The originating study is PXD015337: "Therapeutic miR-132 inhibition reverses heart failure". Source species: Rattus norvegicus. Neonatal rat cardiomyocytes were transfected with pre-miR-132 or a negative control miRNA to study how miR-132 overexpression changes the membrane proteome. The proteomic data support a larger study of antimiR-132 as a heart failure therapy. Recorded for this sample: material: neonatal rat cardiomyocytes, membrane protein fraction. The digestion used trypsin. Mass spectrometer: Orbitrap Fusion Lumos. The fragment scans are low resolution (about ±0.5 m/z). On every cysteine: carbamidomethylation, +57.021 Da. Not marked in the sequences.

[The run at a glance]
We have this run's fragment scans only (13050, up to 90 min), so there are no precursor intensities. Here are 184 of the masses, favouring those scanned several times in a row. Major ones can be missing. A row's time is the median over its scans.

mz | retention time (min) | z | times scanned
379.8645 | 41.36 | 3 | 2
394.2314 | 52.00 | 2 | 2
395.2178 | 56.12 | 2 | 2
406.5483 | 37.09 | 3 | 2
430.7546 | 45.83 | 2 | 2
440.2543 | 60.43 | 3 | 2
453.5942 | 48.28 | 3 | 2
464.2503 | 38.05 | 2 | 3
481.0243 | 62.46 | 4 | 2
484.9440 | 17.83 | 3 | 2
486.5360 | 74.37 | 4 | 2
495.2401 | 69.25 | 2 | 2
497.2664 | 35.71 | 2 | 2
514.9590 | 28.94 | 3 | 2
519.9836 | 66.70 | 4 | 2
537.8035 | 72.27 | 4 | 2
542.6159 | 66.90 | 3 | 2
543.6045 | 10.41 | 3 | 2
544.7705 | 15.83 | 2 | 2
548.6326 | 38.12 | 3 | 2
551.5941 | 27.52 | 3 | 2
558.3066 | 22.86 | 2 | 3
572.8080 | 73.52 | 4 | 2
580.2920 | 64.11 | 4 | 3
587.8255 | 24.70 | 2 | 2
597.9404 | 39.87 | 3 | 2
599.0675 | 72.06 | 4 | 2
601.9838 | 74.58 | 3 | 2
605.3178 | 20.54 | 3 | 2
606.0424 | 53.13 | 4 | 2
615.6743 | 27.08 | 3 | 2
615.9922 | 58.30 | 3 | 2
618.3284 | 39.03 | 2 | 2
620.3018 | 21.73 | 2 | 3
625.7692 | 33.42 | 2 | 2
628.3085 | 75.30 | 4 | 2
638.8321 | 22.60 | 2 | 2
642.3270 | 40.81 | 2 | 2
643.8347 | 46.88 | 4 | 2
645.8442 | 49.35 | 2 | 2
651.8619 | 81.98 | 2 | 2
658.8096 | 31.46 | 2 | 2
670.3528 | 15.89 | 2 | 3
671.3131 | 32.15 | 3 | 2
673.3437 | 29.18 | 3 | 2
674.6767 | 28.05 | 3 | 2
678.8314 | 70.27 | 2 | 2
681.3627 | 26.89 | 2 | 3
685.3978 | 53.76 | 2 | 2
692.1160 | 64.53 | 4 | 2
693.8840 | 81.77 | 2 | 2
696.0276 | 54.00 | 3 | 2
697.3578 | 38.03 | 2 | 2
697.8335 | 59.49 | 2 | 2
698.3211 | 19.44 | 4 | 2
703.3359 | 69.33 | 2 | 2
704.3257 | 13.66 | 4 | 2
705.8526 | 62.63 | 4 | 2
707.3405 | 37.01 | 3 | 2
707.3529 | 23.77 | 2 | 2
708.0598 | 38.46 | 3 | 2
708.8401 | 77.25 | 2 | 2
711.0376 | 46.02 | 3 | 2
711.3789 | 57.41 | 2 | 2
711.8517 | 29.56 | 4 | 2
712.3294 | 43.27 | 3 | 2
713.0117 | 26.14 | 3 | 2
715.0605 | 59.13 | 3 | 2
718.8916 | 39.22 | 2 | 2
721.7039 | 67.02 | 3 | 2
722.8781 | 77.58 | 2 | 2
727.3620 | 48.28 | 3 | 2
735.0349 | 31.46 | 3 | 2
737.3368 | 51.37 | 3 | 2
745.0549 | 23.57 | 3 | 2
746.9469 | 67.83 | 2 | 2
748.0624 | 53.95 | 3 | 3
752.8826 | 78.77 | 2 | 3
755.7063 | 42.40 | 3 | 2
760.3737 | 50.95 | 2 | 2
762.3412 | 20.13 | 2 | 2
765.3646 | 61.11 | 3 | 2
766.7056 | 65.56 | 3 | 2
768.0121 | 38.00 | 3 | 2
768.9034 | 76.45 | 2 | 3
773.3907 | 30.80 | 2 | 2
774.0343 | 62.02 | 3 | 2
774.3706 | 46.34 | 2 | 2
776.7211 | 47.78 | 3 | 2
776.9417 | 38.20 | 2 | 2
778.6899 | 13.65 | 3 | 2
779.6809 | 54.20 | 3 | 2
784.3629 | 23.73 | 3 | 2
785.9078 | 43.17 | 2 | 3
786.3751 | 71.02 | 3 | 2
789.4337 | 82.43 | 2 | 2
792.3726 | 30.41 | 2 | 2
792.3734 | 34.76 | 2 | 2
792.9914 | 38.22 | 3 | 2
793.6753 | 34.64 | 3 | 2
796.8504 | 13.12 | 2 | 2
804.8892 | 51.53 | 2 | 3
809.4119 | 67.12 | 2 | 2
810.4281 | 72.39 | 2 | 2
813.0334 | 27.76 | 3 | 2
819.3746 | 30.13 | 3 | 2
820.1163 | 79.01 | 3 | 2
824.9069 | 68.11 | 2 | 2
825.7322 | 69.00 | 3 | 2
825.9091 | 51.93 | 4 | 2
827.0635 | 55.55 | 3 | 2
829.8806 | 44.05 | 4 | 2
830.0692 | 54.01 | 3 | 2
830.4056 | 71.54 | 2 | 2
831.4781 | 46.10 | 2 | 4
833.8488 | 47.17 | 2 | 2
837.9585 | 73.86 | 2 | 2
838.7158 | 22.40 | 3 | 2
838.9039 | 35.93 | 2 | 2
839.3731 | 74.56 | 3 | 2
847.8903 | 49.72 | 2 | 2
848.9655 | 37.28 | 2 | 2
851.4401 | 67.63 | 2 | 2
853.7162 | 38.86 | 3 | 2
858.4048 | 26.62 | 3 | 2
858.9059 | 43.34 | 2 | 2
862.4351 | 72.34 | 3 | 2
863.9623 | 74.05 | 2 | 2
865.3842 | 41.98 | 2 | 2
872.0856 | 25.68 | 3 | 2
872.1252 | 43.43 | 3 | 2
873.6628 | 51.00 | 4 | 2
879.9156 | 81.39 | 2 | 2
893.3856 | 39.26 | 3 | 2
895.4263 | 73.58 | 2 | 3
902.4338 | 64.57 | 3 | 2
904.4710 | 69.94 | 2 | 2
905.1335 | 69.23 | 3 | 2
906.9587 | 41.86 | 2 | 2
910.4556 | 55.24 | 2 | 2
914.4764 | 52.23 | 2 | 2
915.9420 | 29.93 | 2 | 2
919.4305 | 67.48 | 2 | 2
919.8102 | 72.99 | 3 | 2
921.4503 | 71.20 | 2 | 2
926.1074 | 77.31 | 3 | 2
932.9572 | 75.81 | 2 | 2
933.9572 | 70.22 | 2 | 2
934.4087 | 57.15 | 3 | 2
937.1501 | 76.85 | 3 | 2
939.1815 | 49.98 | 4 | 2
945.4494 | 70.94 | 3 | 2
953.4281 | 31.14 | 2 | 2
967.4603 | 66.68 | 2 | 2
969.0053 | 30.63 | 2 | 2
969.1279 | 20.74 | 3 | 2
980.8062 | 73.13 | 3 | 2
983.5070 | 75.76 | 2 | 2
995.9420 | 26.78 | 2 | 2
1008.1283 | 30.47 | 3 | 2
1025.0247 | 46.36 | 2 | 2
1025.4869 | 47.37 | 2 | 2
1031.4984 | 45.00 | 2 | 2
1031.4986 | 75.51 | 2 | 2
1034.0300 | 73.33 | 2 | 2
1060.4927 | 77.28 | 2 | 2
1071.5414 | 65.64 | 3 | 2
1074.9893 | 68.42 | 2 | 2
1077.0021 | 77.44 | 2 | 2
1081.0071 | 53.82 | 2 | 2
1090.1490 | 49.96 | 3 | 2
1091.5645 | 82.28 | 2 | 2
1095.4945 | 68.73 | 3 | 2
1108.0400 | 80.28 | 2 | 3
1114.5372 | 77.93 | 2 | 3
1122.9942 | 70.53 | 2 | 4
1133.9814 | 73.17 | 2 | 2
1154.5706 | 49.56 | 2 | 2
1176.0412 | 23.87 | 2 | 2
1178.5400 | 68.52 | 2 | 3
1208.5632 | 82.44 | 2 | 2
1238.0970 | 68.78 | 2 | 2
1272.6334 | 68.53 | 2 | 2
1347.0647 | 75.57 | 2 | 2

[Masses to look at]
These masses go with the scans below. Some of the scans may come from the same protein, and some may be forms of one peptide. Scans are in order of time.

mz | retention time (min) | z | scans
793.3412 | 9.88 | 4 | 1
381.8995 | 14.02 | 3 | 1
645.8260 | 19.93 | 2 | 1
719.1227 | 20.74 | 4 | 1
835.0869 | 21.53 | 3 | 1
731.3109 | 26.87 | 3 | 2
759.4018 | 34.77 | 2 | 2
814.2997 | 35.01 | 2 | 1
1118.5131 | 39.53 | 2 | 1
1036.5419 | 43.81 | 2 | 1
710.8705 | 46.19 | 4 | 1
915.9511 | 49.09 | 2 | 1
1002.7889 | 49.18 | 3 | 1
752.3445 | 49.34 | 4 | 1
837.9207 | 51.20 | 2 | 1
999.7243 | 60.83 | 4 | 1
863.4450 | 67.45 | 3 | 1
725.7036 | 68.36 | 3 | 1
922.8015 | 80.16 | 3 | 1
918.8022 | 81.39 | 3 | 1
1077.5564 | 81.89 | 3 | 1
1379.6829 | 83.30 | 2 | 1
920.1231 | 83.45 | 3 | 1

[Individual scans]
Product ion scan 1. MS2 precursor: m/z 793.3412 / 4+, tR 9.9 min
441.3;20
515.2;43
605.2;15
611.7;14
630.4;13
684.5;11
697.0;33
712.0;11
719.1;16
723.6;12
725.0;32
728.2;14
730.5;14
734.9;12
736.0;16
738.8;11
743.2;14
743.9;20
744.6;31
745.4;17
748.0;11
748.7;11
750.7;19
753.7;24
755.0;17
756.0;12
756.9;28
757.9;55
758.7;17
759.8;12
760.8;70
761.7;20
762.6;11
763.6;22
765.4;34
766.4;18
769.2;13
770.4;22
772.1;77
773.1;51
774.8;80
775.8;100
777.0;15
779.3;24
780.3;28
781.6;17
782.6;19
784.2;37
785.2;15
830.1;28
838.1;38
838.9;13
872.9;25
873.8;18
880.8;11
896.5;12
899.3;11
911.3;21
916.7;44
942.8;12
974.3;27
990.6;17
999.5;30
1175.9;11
Peak labels: 441.3 is y3 +HER; 772.1 is y13++; 872.9 is y15++ +SD; 916.7 is y16++ +S; 974.3 is y17++ +D; 725.0 is y19+++ +PQ; 999.5 is b10; 1175.9 is b23++; 784.2 is b23+++; 779.3 is b8-H2O
Possible identities:
#1 GGSSEELHDSPQDSSDPARPGNEHQDHER: very strong, 99%

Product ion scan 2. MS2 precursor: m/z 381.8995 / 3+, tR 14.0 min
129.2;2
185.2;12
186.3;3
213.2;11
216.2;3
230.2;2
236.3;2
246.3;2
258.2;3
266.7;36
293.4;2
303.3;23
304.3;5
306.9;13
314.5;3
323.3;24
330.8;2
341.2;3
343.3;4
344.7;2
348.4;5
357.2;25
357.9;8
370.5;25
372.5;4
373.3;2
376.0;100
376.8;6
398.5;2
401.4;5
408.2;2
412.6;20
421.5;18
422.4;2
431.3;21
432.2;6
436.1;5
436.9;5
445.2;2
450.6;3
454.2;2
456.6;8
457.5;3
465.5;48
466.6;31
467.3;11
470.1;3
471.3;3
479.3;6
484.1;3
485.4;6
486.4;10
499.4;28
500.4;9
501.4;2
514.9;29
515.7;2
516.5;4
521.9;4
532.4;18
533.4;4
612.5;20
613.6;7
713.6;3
Peak labels: 246.3 is y2 +AR; 303.3 is y3 +G; 431.3 is y4 +Q; 532.4 is y5 +T; 266.7 is y5++; 323.3 is y6++ +I; 499.4 is b5; 612.5 is b6 +I; 306.9 is b6++; 713.6 is b7 +T; 357.2 is b7++; 421.5 is b8++ +Q; 485.4 is b10++ +GA; 412.6 is b8-H2O++; 376.0 is p-H2O+++; 432.2 is y4 iso1; 500.4 is b5 iso1; 533.4 is y5 iso1; 613.6 is b6 iso1
Possible identities:
#1 KVTGIITQGAR: very strong, 99%

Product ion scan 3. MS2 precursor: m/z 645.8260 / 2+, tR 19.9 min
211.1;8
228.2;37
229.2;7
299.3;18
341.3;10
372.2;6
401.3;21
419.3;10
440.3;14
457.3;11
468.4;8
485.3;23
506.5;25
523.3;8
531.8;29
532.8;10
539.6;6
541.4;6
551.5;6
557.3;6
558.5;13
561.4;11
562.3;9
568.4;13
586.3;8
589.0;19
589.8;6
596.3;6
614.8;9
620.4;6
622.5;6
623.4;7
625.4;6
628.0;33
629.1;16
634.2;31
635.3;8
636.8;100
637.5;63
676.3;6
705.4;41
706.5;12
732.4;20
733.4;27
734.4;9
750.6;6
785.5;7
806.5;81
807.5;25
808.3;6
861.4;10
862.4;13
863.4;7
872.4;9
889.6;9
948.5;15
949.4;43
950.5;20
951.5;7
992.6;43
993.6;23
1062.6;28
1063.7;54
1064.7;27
Peak labels: 419.3 is y4; 506.5 is y5 +S; 634.2 is y6 +Q; 705.4 is y7 +A; 806.5 is y8 +T; 992.6 is y9 +W; 1063.7 is y10 +A; 228.2 is b2 +IN; 299.3 is b3 +A; 485.3 is b4 +W; 586.3 is b5 +T; 785.5 is b7 +AQ; 872.4 is b8 +S; 401.3 is y4-H2O; 523.3 is y10-H2O++; 211.1 is b2-NH3; 468.4 is b4-NH3; 568.4 is b5-H2O; 457.3 is a4; 558.5 is a5; 636.8 is p-H2O++; 635.3 is y6 iso1; 706.5 is y7 iso1; 807.5 is y8 iso1; 993.6 is y9 iso1; 1064.7 is y10 iso1
Possible identities:
#1 INAWTAQSNSAK: very strong, 99%

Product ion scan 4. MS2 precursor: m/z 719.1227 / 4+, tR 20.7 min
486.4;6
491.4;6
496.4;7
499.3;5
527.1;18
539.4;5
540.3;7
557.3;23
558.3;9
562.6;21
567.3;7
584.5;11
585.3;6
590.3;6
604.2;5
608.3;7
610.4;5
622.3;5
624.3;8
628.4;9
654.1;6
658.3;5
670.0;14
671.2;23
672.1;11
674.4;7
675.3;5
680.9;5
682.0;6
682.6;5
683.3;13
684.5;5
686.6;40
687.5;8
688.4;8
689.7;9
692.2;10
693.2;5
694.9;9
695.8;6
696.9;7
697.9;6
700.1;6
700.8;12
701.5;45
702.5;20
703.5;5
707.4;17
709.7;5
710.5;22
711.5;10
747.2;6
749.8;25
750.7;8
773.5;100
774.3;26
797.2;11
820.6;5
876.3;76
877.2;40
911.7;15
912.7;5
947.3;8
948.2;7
Peak labels: 686.6 is y12++; 876.3 is y16++; 584.5 is y16+++; 911.7 is y17++ +A; 947.3 is y18++ +A; 773.5 is y22+++; 557.3 is b6; 628.4 is b7 +A; 707.4 is y6-H2O or b8-H2O; 558.3 is b6 iso1
Possible identities:
#1 ASQQAAAPQQAAPGQPQQGSFVAHKEIK: strong, 90%

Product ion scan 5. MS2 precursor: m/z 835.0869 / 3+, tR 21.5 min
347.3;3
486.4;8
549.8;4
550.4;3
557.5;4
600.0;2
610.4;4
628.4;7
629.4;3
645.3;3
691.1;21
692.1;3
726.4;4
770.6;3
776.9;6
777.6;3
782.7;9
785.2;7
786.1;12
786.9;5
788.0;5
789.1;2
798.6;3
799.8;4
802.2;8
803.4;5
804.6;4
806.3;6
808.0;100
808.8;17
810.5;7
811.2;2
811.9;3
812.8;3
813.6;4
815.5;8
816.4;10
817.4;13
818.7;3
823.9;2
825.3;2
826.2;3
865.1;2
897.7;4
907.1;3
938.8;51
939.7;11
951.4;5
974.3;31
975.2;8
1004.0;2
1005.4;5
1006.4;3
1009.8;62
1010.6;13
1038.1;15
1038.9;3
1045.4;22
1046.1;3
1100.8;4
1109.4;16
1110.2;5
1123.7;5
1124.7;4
Compared with scan 4, the neutral mass is about 370.22 Da lighter. The peaks in common include scan 4's b6 and b7. Moved by the same mass, divided by the ion's charge: that scan's y16++ to 691.1 (y13++ here), y17++ to 726.4 (y14++ here).
Peak labels: 691.1 is y13++; 726.4 is y14++ +A; 826.2 is y16++ +QA; 938.8 is y18++ +PQ; 974.3 is y19++ +A; 1009.8 is y20++ +A; 1045.4 is y21++ +A; 1109.4 is y22++ +Q; 782.7 is y23+++ +Q; 486.4 is b5; 557.5 is b6 +A; 628.4 is b7 +A; 1123.7 is b12; 610.4 is b7-H2O; 817.4 is y16-H2O++ or y16-NH3++; 629.4 is b7 iso1; 1124.7 is b12 iso1
Possible identities:
#1 ASQQAAAPQQAAPGQPQQGSFVAHK: strong, 90%

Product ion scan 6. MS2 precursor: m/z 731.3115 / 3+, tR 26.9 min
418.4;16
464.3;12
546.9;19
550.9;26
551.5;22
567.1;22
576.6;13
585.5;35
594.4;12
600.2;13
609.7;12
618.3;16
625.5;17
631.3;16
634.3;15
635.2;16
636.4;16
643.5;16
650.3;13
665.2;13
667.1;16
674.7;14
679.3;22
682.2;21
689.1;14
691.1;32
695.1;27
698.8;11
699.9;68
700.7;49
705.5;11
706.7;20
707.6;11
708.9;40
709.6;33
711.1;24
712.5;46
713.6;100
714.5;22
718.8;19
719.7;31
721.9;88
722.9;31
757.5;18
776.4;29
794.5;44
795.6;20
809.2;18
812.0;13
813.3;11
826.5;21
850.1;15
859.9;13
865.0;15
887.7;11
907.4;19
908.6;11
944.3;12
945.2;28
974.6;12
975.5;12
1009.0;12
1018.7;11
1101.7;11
Peak labels: 464.3 is y3 +CER; 679.3 is y5 +QS; 794.5 is y6 +D; 907.4 is y7 +L; 712.5 is y17+++; 643.5 is b11++; 699.9 is b12++ +L; 757.5 is b13++ +D; 865.0 is b15++ +QS; 945.2 is b16++ +C; 776.4 is y6-H2O; 795.6 is y6 iso1
Possible identities:
#1 GRYLECASCTSLDQSCER: very strong, 99%

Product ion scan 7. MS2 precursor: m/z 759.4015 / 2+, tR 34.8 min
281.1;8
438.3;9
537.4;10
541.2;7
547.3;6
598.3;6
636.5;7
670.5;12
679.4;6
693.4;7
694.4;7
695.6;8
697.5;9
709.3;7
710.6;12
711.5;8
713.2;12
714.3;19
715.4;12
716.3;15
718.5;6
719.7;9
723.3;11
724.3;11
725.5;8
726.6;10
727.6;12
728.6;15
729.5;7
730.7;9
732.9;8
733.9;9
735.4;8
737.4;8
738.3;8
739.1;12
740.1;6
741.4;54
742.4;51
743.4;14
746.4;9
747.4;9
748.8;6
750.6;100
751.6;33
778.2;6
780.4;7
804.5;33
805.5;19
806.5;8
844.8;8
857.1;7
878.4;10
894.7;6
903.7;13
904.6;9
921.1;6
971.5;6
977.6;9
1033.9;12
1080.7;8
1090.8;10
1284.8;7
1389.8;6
Peak labels: 438.3 is y4; 537.4 is y5 +V; 636.5 is y6 +V; 804.5 is y8 +PA; 903.7 is y9 +V; 1389.8 is y13; 695.6 is y13++; 714.3 is b6; 1080.7 is b10; 1284.8 is b12 +GF; 598.3 is b5-NH3; 697.5 is b6-NH3; 750.6 is p-H2O++; 805.5 is y8 iso1; 904.6 is y9 iso1
Possible identities:
#1 KDENQVPAVVGFSK: very strong, 99%

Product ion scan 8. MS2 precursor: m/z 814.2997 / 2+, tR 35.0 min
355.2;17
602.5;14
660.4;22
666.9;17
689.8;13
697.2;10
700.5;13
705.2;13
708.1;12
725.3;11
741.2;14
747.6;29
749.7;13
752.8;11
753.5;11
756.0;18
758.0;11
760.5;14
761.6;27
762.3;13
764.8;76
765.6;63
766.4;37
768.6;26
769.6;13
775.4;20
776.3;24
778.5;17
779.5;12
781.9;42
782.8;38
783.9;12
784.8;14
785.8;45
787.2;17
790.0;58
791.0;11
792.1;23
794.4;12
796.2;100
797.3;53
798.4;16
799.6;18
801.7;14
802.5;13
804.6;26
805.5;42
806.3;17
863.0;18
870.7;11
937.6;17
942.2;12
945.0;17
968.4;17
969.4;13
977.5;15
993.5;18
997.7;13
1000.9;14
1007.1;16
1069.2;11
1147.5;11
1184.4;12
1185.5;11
Peak labels: 968.4 is y9; 1184.4 is y11 +SE; 660.4 is b6; 747.6 is b7 +S; 355.2 is b3-H2O; 805.5 is p-H2O++; 969.4 is y9 iso1; 1185.5 is y11 iso1
Possible identities:
#1 MQLASESADDDDEDS: weak, 60%

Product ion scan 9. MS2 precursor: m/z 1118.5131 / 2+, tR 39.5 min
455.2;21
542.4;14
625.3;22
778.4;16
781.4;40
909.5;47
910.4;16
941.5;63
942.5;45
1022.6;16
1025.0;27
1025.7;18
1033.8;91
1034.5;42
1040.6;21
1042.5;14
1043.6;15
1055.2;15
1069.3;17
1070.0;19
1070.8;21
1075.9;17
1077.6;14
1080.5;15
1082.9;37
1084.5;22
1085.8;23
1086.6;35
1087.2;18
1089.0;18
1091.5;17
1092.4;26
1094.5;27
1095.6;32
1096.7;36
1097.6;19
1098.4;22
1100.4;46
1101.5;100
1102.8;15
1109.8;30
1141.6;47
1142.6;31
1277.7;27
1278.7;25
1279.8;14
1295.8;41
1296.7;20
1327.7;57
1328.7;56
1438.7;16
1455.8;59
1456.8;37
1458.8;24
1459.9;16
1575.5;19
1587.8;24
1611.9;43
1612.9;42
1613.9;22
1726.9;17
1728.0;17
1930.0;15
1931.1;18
Peak labels: 778.4 is y7; 941.5 is y8 +Y; 1040.6 is y9 +V; 1141.6 is y10 +T; 1327.7 is y11 +W; 1455.8 is y12 +Q; 1611.9 is y14 +GV; 1726.9 is y15 +D; 1033.8 is y18++ +HSD; 1069.3 is y19++ +A; 625.3 is b6; 781.4 is b8 +GV; 909.5 is b9 +Q; 1095.6 is b10 +W; 1295.8 is b12 +TV; 1458.8 is b13 +Y; 1587.8 is b14 +E; 1022.6 is y9-H2O; 1438.7 is y12-NH3; 1077.6 is b10-H2O; 1277.7 is b12-H2O; 1109.8 is p-H2O++; 910.4 is b9 iso1; 942.5 is y8 iso1; 1142.6 is y10 iso1; 1296.7 is b12 iso1; 1328.7 is y11 iso1; 1456.8 is y12 iso1; 1459.9 is b13 iso1; 1612.9 is y14 iso1; 1728.0 is y15 iso1
Possible identities:
#1 VAHSDDGVQWTVYEEQGTSK: very strong, 99%

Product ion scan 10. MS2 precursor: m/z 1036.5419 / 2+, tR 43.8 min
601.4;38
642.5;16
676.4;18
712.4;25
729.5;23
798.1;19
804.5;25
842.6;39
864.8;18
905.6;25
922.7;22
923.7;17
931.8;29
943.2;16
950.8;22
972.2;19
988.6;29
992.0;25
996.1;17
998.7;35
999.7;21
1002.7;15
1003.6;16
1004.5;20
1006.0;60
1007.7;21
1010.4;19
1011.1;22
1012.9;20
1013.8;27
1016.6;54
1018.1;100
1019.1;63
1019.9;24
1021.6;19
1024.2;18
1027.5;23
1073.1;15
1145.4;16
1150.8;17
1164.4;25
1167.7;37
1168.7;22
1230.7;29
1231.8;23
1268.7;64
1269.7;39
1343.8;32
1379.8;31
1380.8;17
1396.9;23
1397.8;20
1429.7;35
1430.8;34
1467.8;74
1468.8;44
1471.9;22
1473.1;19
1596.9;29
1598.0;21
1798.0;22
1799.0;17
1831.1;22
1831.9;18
Peak labels: 601.4 is y4; 729.5 is y5 +Q; 842.6 is y6 +L; 1167.7 is y9 +EPV; 1268.7 is y10 +T; 1396.9 is y11 +Q; 1467.8 is y12 +A; 1596.9 is y13 +E; 1831.1 is y15 +AY; 676.4 is b6; 804.5 is b7 +Q; 905.6 is b8 +T; 1230.7 is b11 +EPV; 1343.8 is b12 +L; 1471.9 is b13 +Q; 1798.0 is b15 +YY; 712.4 is y5-NH3; 1021.6 is y8-NH3; 1379.8 is y11-NH3; 1016.6 is b9-H2O; 1027.5 is p-H2O++; 1168.7 is y9 iso1; 1231.8 is b11 iso1; 1269.7 is y10 iso1; 1380.8 is y11-NH3 iso1; 1397.8 is y11 iso1; 1468.8 is y12 iso1; 1473.1 is b13 iso1; 1598.0 is y13 iso1; 1799.0 is b15 iso1; 1831.9 is y15 iso1
Possible identities:
#1 LKAYEAQTEPVLQYYQK: very strong, 99%

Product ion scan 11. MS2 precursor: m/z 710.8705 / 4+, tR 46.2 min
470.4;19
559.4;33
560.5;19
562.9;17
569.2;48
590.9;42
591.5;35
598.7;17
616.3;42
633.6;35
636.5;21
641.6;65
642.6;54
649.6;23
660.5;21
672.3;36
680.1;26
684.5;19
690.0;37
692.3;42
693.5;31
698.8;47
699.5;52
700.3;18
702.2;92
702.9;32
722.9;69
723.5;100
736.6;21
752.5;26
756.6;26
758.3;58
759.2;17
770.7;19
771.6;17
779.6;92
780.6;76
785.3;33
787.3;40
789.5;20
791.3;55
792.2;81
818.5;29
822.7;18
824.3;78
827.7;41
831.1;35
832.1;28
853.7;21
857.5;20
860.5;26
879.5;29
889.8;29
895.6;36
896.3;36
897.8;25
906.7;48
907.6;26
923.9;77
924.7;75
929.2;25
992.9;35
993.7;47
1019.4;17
Peak labels: 722.9 is y14++; 779.6 is y15++ +L; 470.4 is b5; 698.8 is b14++; 831.1 is b16++ +YT
Possible identities:
#1 GVDVVVGGHTNTFLYTGNPPSKEVPAGK: strong, 90%

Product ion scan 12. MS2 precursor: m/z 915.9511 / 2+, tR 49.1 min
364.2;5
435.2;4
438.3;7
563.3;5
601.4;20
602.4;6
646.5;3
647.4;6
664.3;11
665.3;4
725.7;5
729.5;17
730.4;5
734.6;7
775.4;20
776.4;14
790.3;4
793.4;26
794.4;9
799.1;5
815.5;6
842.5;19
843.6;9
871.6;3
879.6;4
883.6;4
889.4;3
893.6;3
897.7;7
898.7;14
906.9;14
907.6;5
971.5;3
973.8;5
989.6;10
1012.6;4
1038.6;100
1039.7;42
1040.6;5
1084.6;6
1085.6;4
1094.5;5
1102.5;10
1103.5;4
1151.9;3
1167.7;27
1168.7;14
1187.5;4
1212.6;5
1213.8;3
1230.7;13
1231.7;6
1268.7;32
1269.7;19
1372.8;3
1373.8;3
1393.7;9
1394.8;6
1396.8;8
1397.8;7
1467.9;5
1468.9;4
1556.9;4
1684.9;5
Against scan 10, this peptide measures about 241.18 Da lighter. The peaks in common include that scan's y4, y5, y6, y9, y10, y11 and y12. Shifted by that mass: that scan's b6 to 435.2 (b4 here), b7 to 563.3 (b5 here), b8 to 664.3 (b6 here), b11 to 989.6 (b9 here), b12 to 1102.5 (b10 here).
Peak labels: 438.3 is y3 +YQK; 601.4 is y4 +Y; 729.5 is y5 +Q; 842.5 is y6 +L; 1038.6 is y8 +PV; 1167.7 is y9 +E; 1268.7 is y10 +T; 1396.8 is y11 +Q; 1467.9 is y12 +A; 734.6 is y12++; 799.1 is y13++ +E; 364.2 is b3 +AYE; 435.2 is b4 +A; 563.3 is b5 +Q; 664.3 is b6 +T; 793.4 is b7 +E; 989.6 is b9 +PV; 1102.5 is b10 +L; 1230.7 is b11 +Q; 1393.7 is b12 +Y; 1556.9 is b13 +Y; 1684.9 is b14 +Q; 646.5 is b6-H2O; 647.4 is b6-NH3; 775.4 is b7-H2O; 971.5 is b9-H2O; 1084.6 is b10-H2O; 1212.6 is b11-H2O; 906.9 is p-H2O++; 602.4 is y4 iso1; 665.3 is b6 iso1; 730.4 is y5 iso1; 794.4 is b7 iso1; 843.6 is y6 iso1; 1039.7 is y8 iso1; 1103.5 is b10 iso1; 1168.7 is y9 iso1; 1231.7 is b11 iso1; 1269.7 is y10 iso1; 1394.8 is b12 iso1; 1397.8 is y11 iso1; 1468.9 is y12 iso1
Possible identities:
#1 AYEAQTEPVLQYYQK: very strong, 99%

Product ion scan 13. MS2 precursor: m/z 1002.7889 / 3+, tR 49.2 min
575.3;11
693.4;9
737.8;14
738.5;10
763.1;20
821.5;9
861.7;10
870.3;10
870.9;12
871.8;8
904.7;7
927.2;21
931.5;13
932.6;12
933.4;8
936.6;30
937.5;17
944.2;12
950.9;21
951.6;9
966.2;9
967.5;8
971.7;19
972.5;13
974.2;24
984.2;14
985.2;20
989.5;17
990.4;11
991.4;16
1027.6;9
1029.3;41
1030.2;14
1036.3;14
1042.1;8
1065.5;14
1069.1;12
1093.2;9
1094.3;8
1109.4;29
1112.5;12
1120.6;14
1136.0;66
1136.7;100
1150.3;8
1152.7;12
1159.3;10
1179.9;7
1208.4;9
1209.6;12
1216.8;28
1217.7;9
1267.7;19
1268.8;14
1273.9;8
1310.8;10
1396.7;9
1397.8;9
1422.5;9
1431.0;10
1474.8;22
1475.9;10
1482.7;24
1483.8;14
Peak labels: 575.3 is y5; 989.5 is y9; 1120.6 is y10 +M; 1267.7 is y11 +F; 1396.7 is y12 +E; 763.1 is y13++ +K; 971.7 is y18++; 1036.3 is y19++ +E; 693.4 is b5; 821.5 is b6 +Q; 936.6 is b7 +D; 1065.5 is b8 +E; 1152.7 is b9 +S; 1209.6 is b10 +G; 1310.8 is b11 +T; 1482.7 is b13 +GD; 944.2 is b16++ +KEF; 1159.3 is b20++; 1216.8 is b21++ +D; 1273.9 is b22++ +N; 1029.3 is b18-H2O++; 1150.3 is b20-H2O++; 937.5 is b7 iso1; 990.4 is y9 iso1; 1268.8 is y11 iso1; 1397.8 is y12 iso1; 1483.8 is b13 iso1
Possible identities:
#1 RFEFIQDESGTGDKEFMGNQDNNSLK: very strong, 99%

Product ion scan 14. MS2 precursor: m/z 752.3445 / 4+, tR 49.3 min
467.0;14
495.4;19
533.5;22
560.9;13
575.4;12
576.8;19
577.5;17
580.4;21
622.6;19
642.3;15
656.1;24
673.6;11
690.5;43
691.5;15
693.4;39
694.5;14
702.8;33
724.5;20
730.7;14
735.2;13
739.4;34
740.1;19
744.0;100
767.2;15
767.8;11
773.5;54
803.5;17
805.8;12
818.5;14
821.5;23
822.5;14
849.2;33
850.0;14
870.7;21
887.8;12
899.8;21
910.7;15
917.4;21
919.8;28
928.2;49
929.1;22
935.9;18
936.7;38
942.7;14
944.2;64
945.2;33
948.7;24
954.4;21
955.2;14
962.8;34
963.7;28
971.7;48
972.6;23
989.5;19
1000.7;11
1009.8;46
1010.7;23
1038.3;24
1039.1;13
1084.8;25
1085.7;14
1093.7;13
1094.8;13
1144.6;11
The same neutral mass as scan 13, in a different charge state and at about the same time. Recurring here: that scan's b5, b6, b7, b16++, y5, y9 and y18++.
Peak labels: 575.4 is y5; 690.5 is y6 +D; 818.5 is y7 +Q; 989.5 is y9 +GN; 849.2 is y15++; 899.8 is y16++ +T; 928.2 is y17++ +G; 971.7 is y18++ +S; 1093.7 is y20++ +DE; 580.4 is b4; 693.4 is b5 +I; 821.5 is b6 +Q; 936.7 is b7 +D; 533.5 is b8++ +E; 576.8 is b9++ +S; 656.1 is b11++ +GT; 870.7 is b15++; 944.2 is b16++ +F; 1009.8 is b17++ +M; 1038.3 is b18++ +G; 773.5 is b20+++ +NQ; 803.5 is b6-H2O; 691.5 is y6 iso1; 694.5 is b5 iso1; 822.5 is b6 iso1
Possible identities:
#1 RFEFIQDESGTGDKEFMGNQDNNSLK: very strong, 99%

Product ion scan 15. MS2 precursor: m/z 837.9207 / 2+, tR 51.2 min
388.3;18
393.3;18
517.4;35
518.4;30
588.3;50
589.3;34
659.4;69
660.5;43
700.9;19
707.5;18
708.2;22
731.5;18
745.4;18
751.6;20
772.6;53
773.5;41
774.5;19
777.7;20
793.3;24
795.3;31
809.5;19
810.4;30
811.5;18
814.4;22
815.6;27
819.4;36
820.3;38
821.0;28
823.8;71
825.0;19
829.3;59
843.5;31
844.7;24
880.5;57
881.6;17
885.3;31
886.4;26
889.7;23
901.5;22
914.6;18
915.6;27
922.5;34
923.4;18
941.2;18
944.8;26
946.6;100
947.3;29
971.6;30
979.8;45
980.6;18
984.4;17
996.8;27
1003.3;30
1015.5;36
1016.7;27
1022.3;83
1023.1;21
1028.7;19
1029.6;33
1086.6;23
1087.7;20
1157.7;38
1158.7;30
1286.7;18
Peak labels: 588.3 is y5; 659.4 is y6 +A; 772.6 is y7 +L; 829.3 is p-H2O++
Possible identities:
#1 LLDTVDDMLANDIAR: weak, 60%

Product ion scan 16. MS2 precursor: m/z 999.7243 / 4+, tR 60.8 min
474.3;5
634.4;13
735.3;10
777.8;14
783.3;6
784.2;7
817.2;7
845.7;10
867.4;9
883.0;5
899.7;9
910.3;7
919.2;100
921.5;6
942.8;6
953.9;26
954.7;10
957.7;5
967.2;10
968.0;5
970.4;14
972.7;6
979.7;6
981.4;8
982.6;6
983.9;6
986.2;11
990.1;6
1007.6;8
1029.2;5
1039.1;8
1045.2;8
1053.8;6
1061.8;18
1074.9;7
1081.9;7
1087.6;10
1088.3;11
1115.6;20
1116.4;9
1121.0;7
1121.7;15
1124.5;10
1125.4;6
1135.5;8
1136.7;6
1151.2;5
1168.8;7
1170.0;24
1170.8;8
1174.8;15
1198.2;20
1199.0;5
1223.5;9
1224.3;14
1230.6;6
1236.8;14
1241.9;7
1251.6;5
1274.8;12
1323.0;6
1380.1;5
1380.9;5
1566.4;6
Peak labels: 474.3 is y4; 634.4 is y5 +C; 1135.5 is y10; 1236.8 is y11 +T; 817.2 is b14++; 1074.9 is b19++; 1124.5 is b20++ +V; 1323.0 is b23++ +FSY; 1380.1 is b24++ +N; 1087.6 is b29+++; 735.3 is y6 or b6; 1136.7 is y10 iso1
Possible identities:
#1 FPQKHPQVIDVDEVEETGVVFSYNTGSQQTCANNR isolated at M+2: moderate, 75%
#2 FPQKHPQ[+0.9840]VIDVDEVEETGVVFSYNTGSQQTCANNR isolated at M+1: very weak, 5%
#3 FPQ[+0.9840]KHPQVIDVDEVEETGVVFSYNTGSQQTCANNR isolated at M+1: very weak, 5%
A deamidated peptide is hard to tell from a heavier isotope of the unmodified one.

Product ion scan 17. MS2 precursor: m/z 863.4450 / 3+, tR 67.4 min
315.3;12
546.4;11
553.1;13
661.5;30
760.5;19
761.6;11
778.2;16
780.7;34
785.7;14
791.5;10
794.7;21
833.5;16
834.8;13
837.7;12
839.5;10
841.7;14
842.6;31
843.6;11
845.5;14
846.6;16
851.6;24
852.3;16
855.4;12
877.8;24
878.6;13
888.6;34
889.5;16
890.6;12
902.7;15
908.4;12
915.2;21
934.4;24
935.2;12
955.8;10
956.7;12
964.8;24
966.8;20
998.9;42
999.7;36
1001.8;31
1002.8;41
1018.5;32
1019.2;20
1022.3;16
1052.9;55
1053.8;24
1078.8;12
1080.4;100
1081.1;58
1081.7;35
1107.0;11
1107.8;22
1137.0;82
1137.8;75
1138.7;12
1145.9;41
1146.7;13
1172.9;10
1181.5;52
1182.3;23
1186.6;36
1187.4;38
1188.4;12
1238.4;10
Peak labels: 546.4 is y5; 661.5 is y6 +D; 760.5 is y7 +V; 888.6 is y8 +Q; 1001.8 is y9 +L; 902.7 is y16++; 966.8 is y17++ +Q; 1052.9 is y19++ +TA; 1145.9 is y20++ +W; 1181.5 is y21++ +A; 1238.4 is y22++ +N; 794.7 is b14++; 915.2 is b16++ +LQ; 964.8 is b17++ +V; 1022.3 is b18++ +D; 1078.8 is b19++ +L; 1107.0 is b20++ +G; 955.8 is b17-H2O++; 785.7 is b14-H2O++ or b7; 761.6 is y7 iso1; 889.5 is y8 iso1
Possible identities:
#1 INAWTAQSNSAKEWLQVDLGTQK: very strong, 99%

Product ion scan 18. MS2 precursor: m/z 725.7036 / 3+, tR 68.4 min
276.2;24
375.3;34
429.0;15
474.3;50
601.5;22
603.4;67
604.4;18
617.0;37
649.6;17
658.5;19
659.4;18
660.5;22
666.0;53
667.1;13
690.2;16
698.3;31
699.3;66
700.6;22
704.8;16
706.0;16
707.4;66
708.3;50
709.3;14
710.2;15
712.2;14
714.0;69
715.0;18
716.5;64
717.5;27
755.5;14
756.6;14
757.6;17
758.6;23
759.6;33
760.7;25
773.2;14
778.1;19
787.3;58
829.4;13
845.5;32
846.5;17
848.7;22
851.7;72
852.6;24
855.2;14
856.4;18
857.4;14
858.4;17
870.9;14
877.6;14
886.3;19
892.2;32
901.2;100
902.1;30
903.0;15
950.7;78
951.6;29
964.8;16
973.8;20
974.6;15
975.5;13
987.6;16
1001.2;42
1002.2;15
Peak labels: 276.2 is y2 +TR; 375.3 is y3 +V; 474.3 is y4 +V; 603.4 is y5 +E; 716.5 is y6 +L; 845.5 is y7 +E; 974.6 is y8 +E; 700.6 is b6; 601.5 is b10++; 666.0 is b11++ +E; 787.3 is b13++ +EL; 851.7 is b14++ +E; 901.2 is b15++ +V; 950.7 is b16++ +V; 1001.2 is b17++ +T; 778.1 is b13-H2O++; 892.2 is b15-H2O++; 604.4 is y5 iso1; 717.5 is y6 iso1; 846.5 is y7 iso1
Possible identities:
#1 TTVLREWEDAEELEVVTR: very strong, 99%

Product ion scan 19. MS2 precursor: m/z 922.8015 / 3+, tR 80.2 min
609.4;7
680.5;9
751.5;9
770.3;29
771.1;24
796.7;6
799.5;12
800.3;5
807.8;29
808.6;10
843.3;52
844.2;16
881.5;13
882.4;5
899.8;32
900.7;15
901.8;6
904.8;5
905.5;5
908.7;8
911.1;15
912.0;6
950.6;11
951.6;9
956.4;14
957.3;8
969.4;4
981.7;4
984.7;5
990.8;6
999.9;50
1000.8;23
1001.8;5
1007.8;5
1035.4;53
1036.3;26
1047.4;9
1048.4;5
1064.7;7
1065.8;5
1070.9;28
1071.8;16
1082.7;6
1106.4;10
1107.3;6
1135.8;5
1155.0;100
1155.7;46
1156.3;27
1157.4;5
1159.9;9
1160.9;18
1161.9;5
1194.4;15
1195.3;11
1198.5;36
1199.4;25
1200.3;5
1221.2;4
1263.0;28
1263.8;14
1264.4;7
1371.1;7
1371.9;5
Peak labels: 807.8 is y14++; 843.3 is y15++ +A; 899.8 is y16++ +L; 956.4 is y17++ +L; 999.9 is y18++ +S; 1035.4 is y19++ +A; 1070.9 is y20++ +A; 1106.4 is y21++ +A; 1155.0 is y22++ +P; 770.3 is y22+++; 1198.5 is y23++ +S; 1263.0 is y24++ +E; 969.4 is b10; 751.5 is b8-H2O
Possible identities:
#1 ELESPAAASLLAPMDLGEEPLEKAER: strong, 90%

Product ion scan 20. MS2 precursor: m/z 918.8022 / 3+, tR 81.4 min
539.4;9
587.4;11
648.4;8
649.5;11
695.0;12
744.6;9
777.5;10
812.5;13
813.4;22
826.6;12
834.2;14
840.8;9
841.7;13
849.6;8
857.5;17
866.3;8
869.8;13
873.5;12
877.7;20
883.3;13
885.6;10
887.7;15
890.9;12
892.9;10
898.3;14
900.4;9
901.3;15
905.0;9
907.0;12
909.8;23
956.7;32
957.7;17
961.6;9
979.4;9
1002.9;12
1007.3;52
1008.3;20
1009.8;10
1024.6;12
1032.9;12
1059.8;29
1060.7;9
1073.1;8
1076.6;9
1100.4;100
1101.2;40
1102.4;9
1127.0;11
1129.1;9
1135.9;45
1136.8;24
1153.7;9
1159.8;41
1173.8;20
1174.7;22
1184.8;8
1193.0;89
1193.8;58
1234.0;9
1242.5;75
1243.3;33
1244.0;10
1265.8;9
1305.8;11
Peak labels: 649.5 is y5; 777.5 is y6 +Q; 1076.6 is y8 +WI; 1173.8 is y9 +P; 695.0 is y11++ +SK; 834.2 is y13++ +YD; 877.7 is y14++ +S; 956.7 is y16++ +AS; 1007.3 is y17++ +T; 1100.4 is y18++ +W; 1135.9 is y19++ +A; 1193.0 is y20++ +N; 1242.5 is y21++ +V; 873.5 is y7-NH3
Possible identities:
#1 TGIVNAWTASSYDSKPWIQVDFLR: very strong, 99%

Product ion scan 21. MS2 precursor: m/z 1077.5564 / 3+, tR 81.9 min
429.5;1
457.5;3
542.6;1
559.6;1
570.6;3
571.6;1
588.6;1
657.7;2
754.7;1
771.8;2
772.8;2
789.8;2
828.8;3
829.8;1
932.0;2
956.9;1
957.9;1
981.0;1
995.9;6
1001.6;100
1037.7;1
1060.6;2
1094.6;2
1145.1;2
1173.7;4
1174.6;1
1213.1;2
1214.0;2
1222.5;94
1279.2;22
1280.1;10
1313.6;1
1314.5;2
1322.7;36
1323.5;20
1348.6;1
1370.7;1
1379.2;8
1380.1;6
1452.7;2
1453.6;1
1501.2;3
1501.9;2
Peak labels: 1322.7 is y24++; 1379.2 is y25++ +L; 1501.2 is y27++ +PF; 995.9 is b18++
Possible identities:
#1 ETPFLSNPGTNLVFEDEVTALQPEVDKLK: strong, 90%

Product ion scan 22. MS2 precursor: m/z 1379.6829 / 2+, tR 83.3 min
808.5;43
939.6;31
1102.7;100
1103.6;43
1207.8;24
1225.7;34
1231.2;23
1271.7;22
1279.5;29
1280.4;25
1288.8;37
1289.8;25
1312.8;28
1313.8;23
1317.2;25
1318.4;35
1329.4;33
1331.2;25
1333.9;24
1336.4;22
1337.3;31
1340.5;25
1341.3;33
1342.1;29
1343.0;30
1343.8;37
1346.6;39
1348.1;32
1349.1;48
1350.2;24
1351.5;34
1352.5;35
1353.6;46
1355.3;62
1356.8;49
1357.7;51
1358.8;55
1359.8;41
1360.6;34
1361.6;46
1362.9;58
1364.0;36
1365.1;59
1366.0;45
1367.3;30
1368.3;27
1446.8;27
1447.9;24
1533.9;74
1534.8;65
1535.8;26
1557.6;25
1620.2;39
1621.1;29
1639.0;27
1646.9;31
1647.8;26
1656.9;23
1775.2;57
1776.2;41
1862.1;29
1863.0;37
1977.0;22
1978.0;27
Peak labels: 808.5 is y7; 939.6 is y8 +M; 1102.7 is y9 +Y; 1288.8 is y11 +SV; 1446.8 is y13 +AS; 1533.9 is y14 +S; 1646.9 is y15 +I; 1862.1 is y17 +SQ; 1977.0 is y18 +D; 1225.7 is b13; 1312.8 is b14 +S; 1656.9 is b18; 1271.7 is y11-NH3; 1207.8 is b13-H2O; 1639.0 is b18-H2O; 1103.6 is y9 iso1; 1289.8 is y11 iso1; 1313.8 is b14 iso1; 1447.9 is y13 iso1; 1534.8 is y14 iso1; 1647.8 is y15 iso1; 1863.0 is y17 iso1; 1978.0 is y18 iso1
Possible identities:
#1 LGLEGGAIADSQISASSVYMGFMGLQR: strong, 90%

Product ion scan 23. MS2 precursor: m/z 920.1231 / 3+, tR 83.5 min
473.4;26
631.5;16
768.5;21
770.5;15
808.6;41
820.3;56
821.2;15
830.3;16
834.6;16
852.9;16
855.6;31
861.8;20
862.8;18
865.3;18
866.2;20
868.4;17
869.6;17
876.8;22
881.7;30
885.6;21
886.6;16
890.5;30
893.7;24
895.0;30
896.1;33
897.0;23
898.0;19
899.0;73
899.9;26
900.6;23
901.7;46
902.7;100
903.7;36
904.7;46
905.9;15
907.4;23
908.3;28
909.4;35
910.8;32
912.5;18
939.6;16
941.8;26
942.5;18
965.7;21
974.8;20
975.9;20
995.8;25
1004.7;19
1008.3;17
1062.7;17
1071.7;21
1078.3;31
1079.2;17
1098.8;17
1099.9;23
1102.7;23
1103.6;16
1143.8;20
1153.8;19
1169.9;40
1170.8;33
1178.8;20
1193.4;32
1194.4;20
The same neutral mass as scan 22, at another charge and at about the same time. Recurring here: scan 22's y7, y8 and y9.
Peak labels: 473.4 is y4; 808.6 is y7 +GFM; 939.6 is y8 +M; 1102.7 is y9 +Y; 910.8 is b19++; 1004.7 is b21++ +MG; 1078.3 is b22++ +F; 1143.8 is b23++ +M; 820.3 is b18-H2O++; 901.7 is b19-H2O++; 1103.6 is y9 iso1
Possible identities:
#1 LGLEGGAIADSQISASSVYMGFMGLQR: weak, 60%

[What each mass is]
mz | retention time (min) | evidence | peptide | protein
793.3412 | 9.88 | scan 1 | GGSSEELHDSPQDSSDPARPGNEHQDHER | Hdgfl2
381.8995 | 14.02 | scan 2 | KVTGIITQGAR | Mfge8
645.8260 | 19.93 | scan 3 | INAWTAQSNSAK | Mfge8
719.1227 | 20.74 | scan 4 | ASQQAAAPQQAAPGQPQQGSFVAHKEIK | Zc3h18
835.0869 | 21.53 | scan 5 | ASQQAAAPQQAAPGQPQQGSFVAHK | Zc3h18
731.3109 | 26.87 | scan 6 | GRYLECASCTSLDQSCER | Plaur
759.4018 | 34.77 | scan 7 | KDENQVPAVVGFSK | Nid1
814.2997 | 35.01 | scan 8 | MQLASESADDDDEDS (uncertain) | Hdgfl2, if the peptide is right
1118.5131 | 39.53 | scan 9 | VAHSDDGVQWTVYEEQGTSK | Mfge8
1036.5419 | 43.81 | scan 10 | LKAYEAQTEPVLQYYQK | Ak3
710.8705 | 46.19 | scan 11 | GVDVVVGGHTNTFLYTGNPPSKEVPAGK | Nt5e
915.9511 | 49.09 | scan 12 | AYEAQTEPVLQYYQK | Ak3
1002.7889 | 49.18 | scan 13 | RFEFIQDESGTGDKEFMGNQDNNSLK | Mfge8
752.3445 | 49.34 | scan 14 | RFEFIQDESGTGDKEFMGNQDNNSLK | Mfge8
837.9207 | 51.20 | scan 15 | LLDTVDDMLANDIAR (uncertain) | -
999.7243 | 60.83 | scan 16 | FPQKHPQVIDVDEVEETGVVFSYNTGSQQTCANNR isolated at M+2 (uncertain) | Nid1
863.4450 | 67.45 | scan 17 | INAWTAQSNSAKEWLQVDLGTQK | Mfge8
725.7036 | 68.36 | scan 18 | TTVLREWEDAEELEVVTR | Plaur
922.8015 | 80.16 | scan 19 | ELESPAAASLLAPMDLGEEPLEKAER | Enpp1
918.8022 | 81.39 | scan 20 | TGIVNAWTASSYDSKPWIQVDFLR | Mfge8
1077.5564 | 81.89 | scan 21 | ETPFLSNPGTNLVFEDEVTALQPEVDKLK | Nt5e
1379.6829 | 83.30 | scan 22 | LGLEGGAIADSQISASSVYMGFMGLQR | Mfge8
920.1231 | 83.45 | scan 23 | LGLEGGAIADSQISASSVYMGFMGLQR (uncertain) | Mfge8, if the peptide is right

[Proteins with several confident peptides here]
- Scans 2, 3, 9, 13, 14, 17, 20 and 22: 7 peptides of Lactadherin (Mfge8, P70490). These scans cover residues 115-141, 152-175, 209-234, 317-350 and 363-382 of its 427 residues. Scan 23 may belong here too.
- Scans 4 and 5: 2 peptides of Zinc finger CCCH domain-containing protein 18 (Zc3h18, Q6TQE1). These scans cover residues 785-812 of its 947 residues.
- Scans 6 and 18: 2 peptides of Urokinase plasminogen activator surface receptor (Plaur, P49616). These scans cover residues 50-67 and 115-132 of its 328 residues.
- Scans 7 and 16: 2 peptides of Nidogen 1 (Nid1, F1LM84). These scans cover residues 210-223 and 359-393 of its 1246 residues.
- Scans 10 and 12: 2 peptides of GTP:AMP phosphotransferase AK3, mitochondrial (Ak3, P29411). These scans cover residues 173-189 of its 227 residues.
- Scans 11 and 21: 2 peptides of 5'-nucleotidase (Nt5e, P21588). These scans cover residues 182-210 and 237-264 of its 576 residues.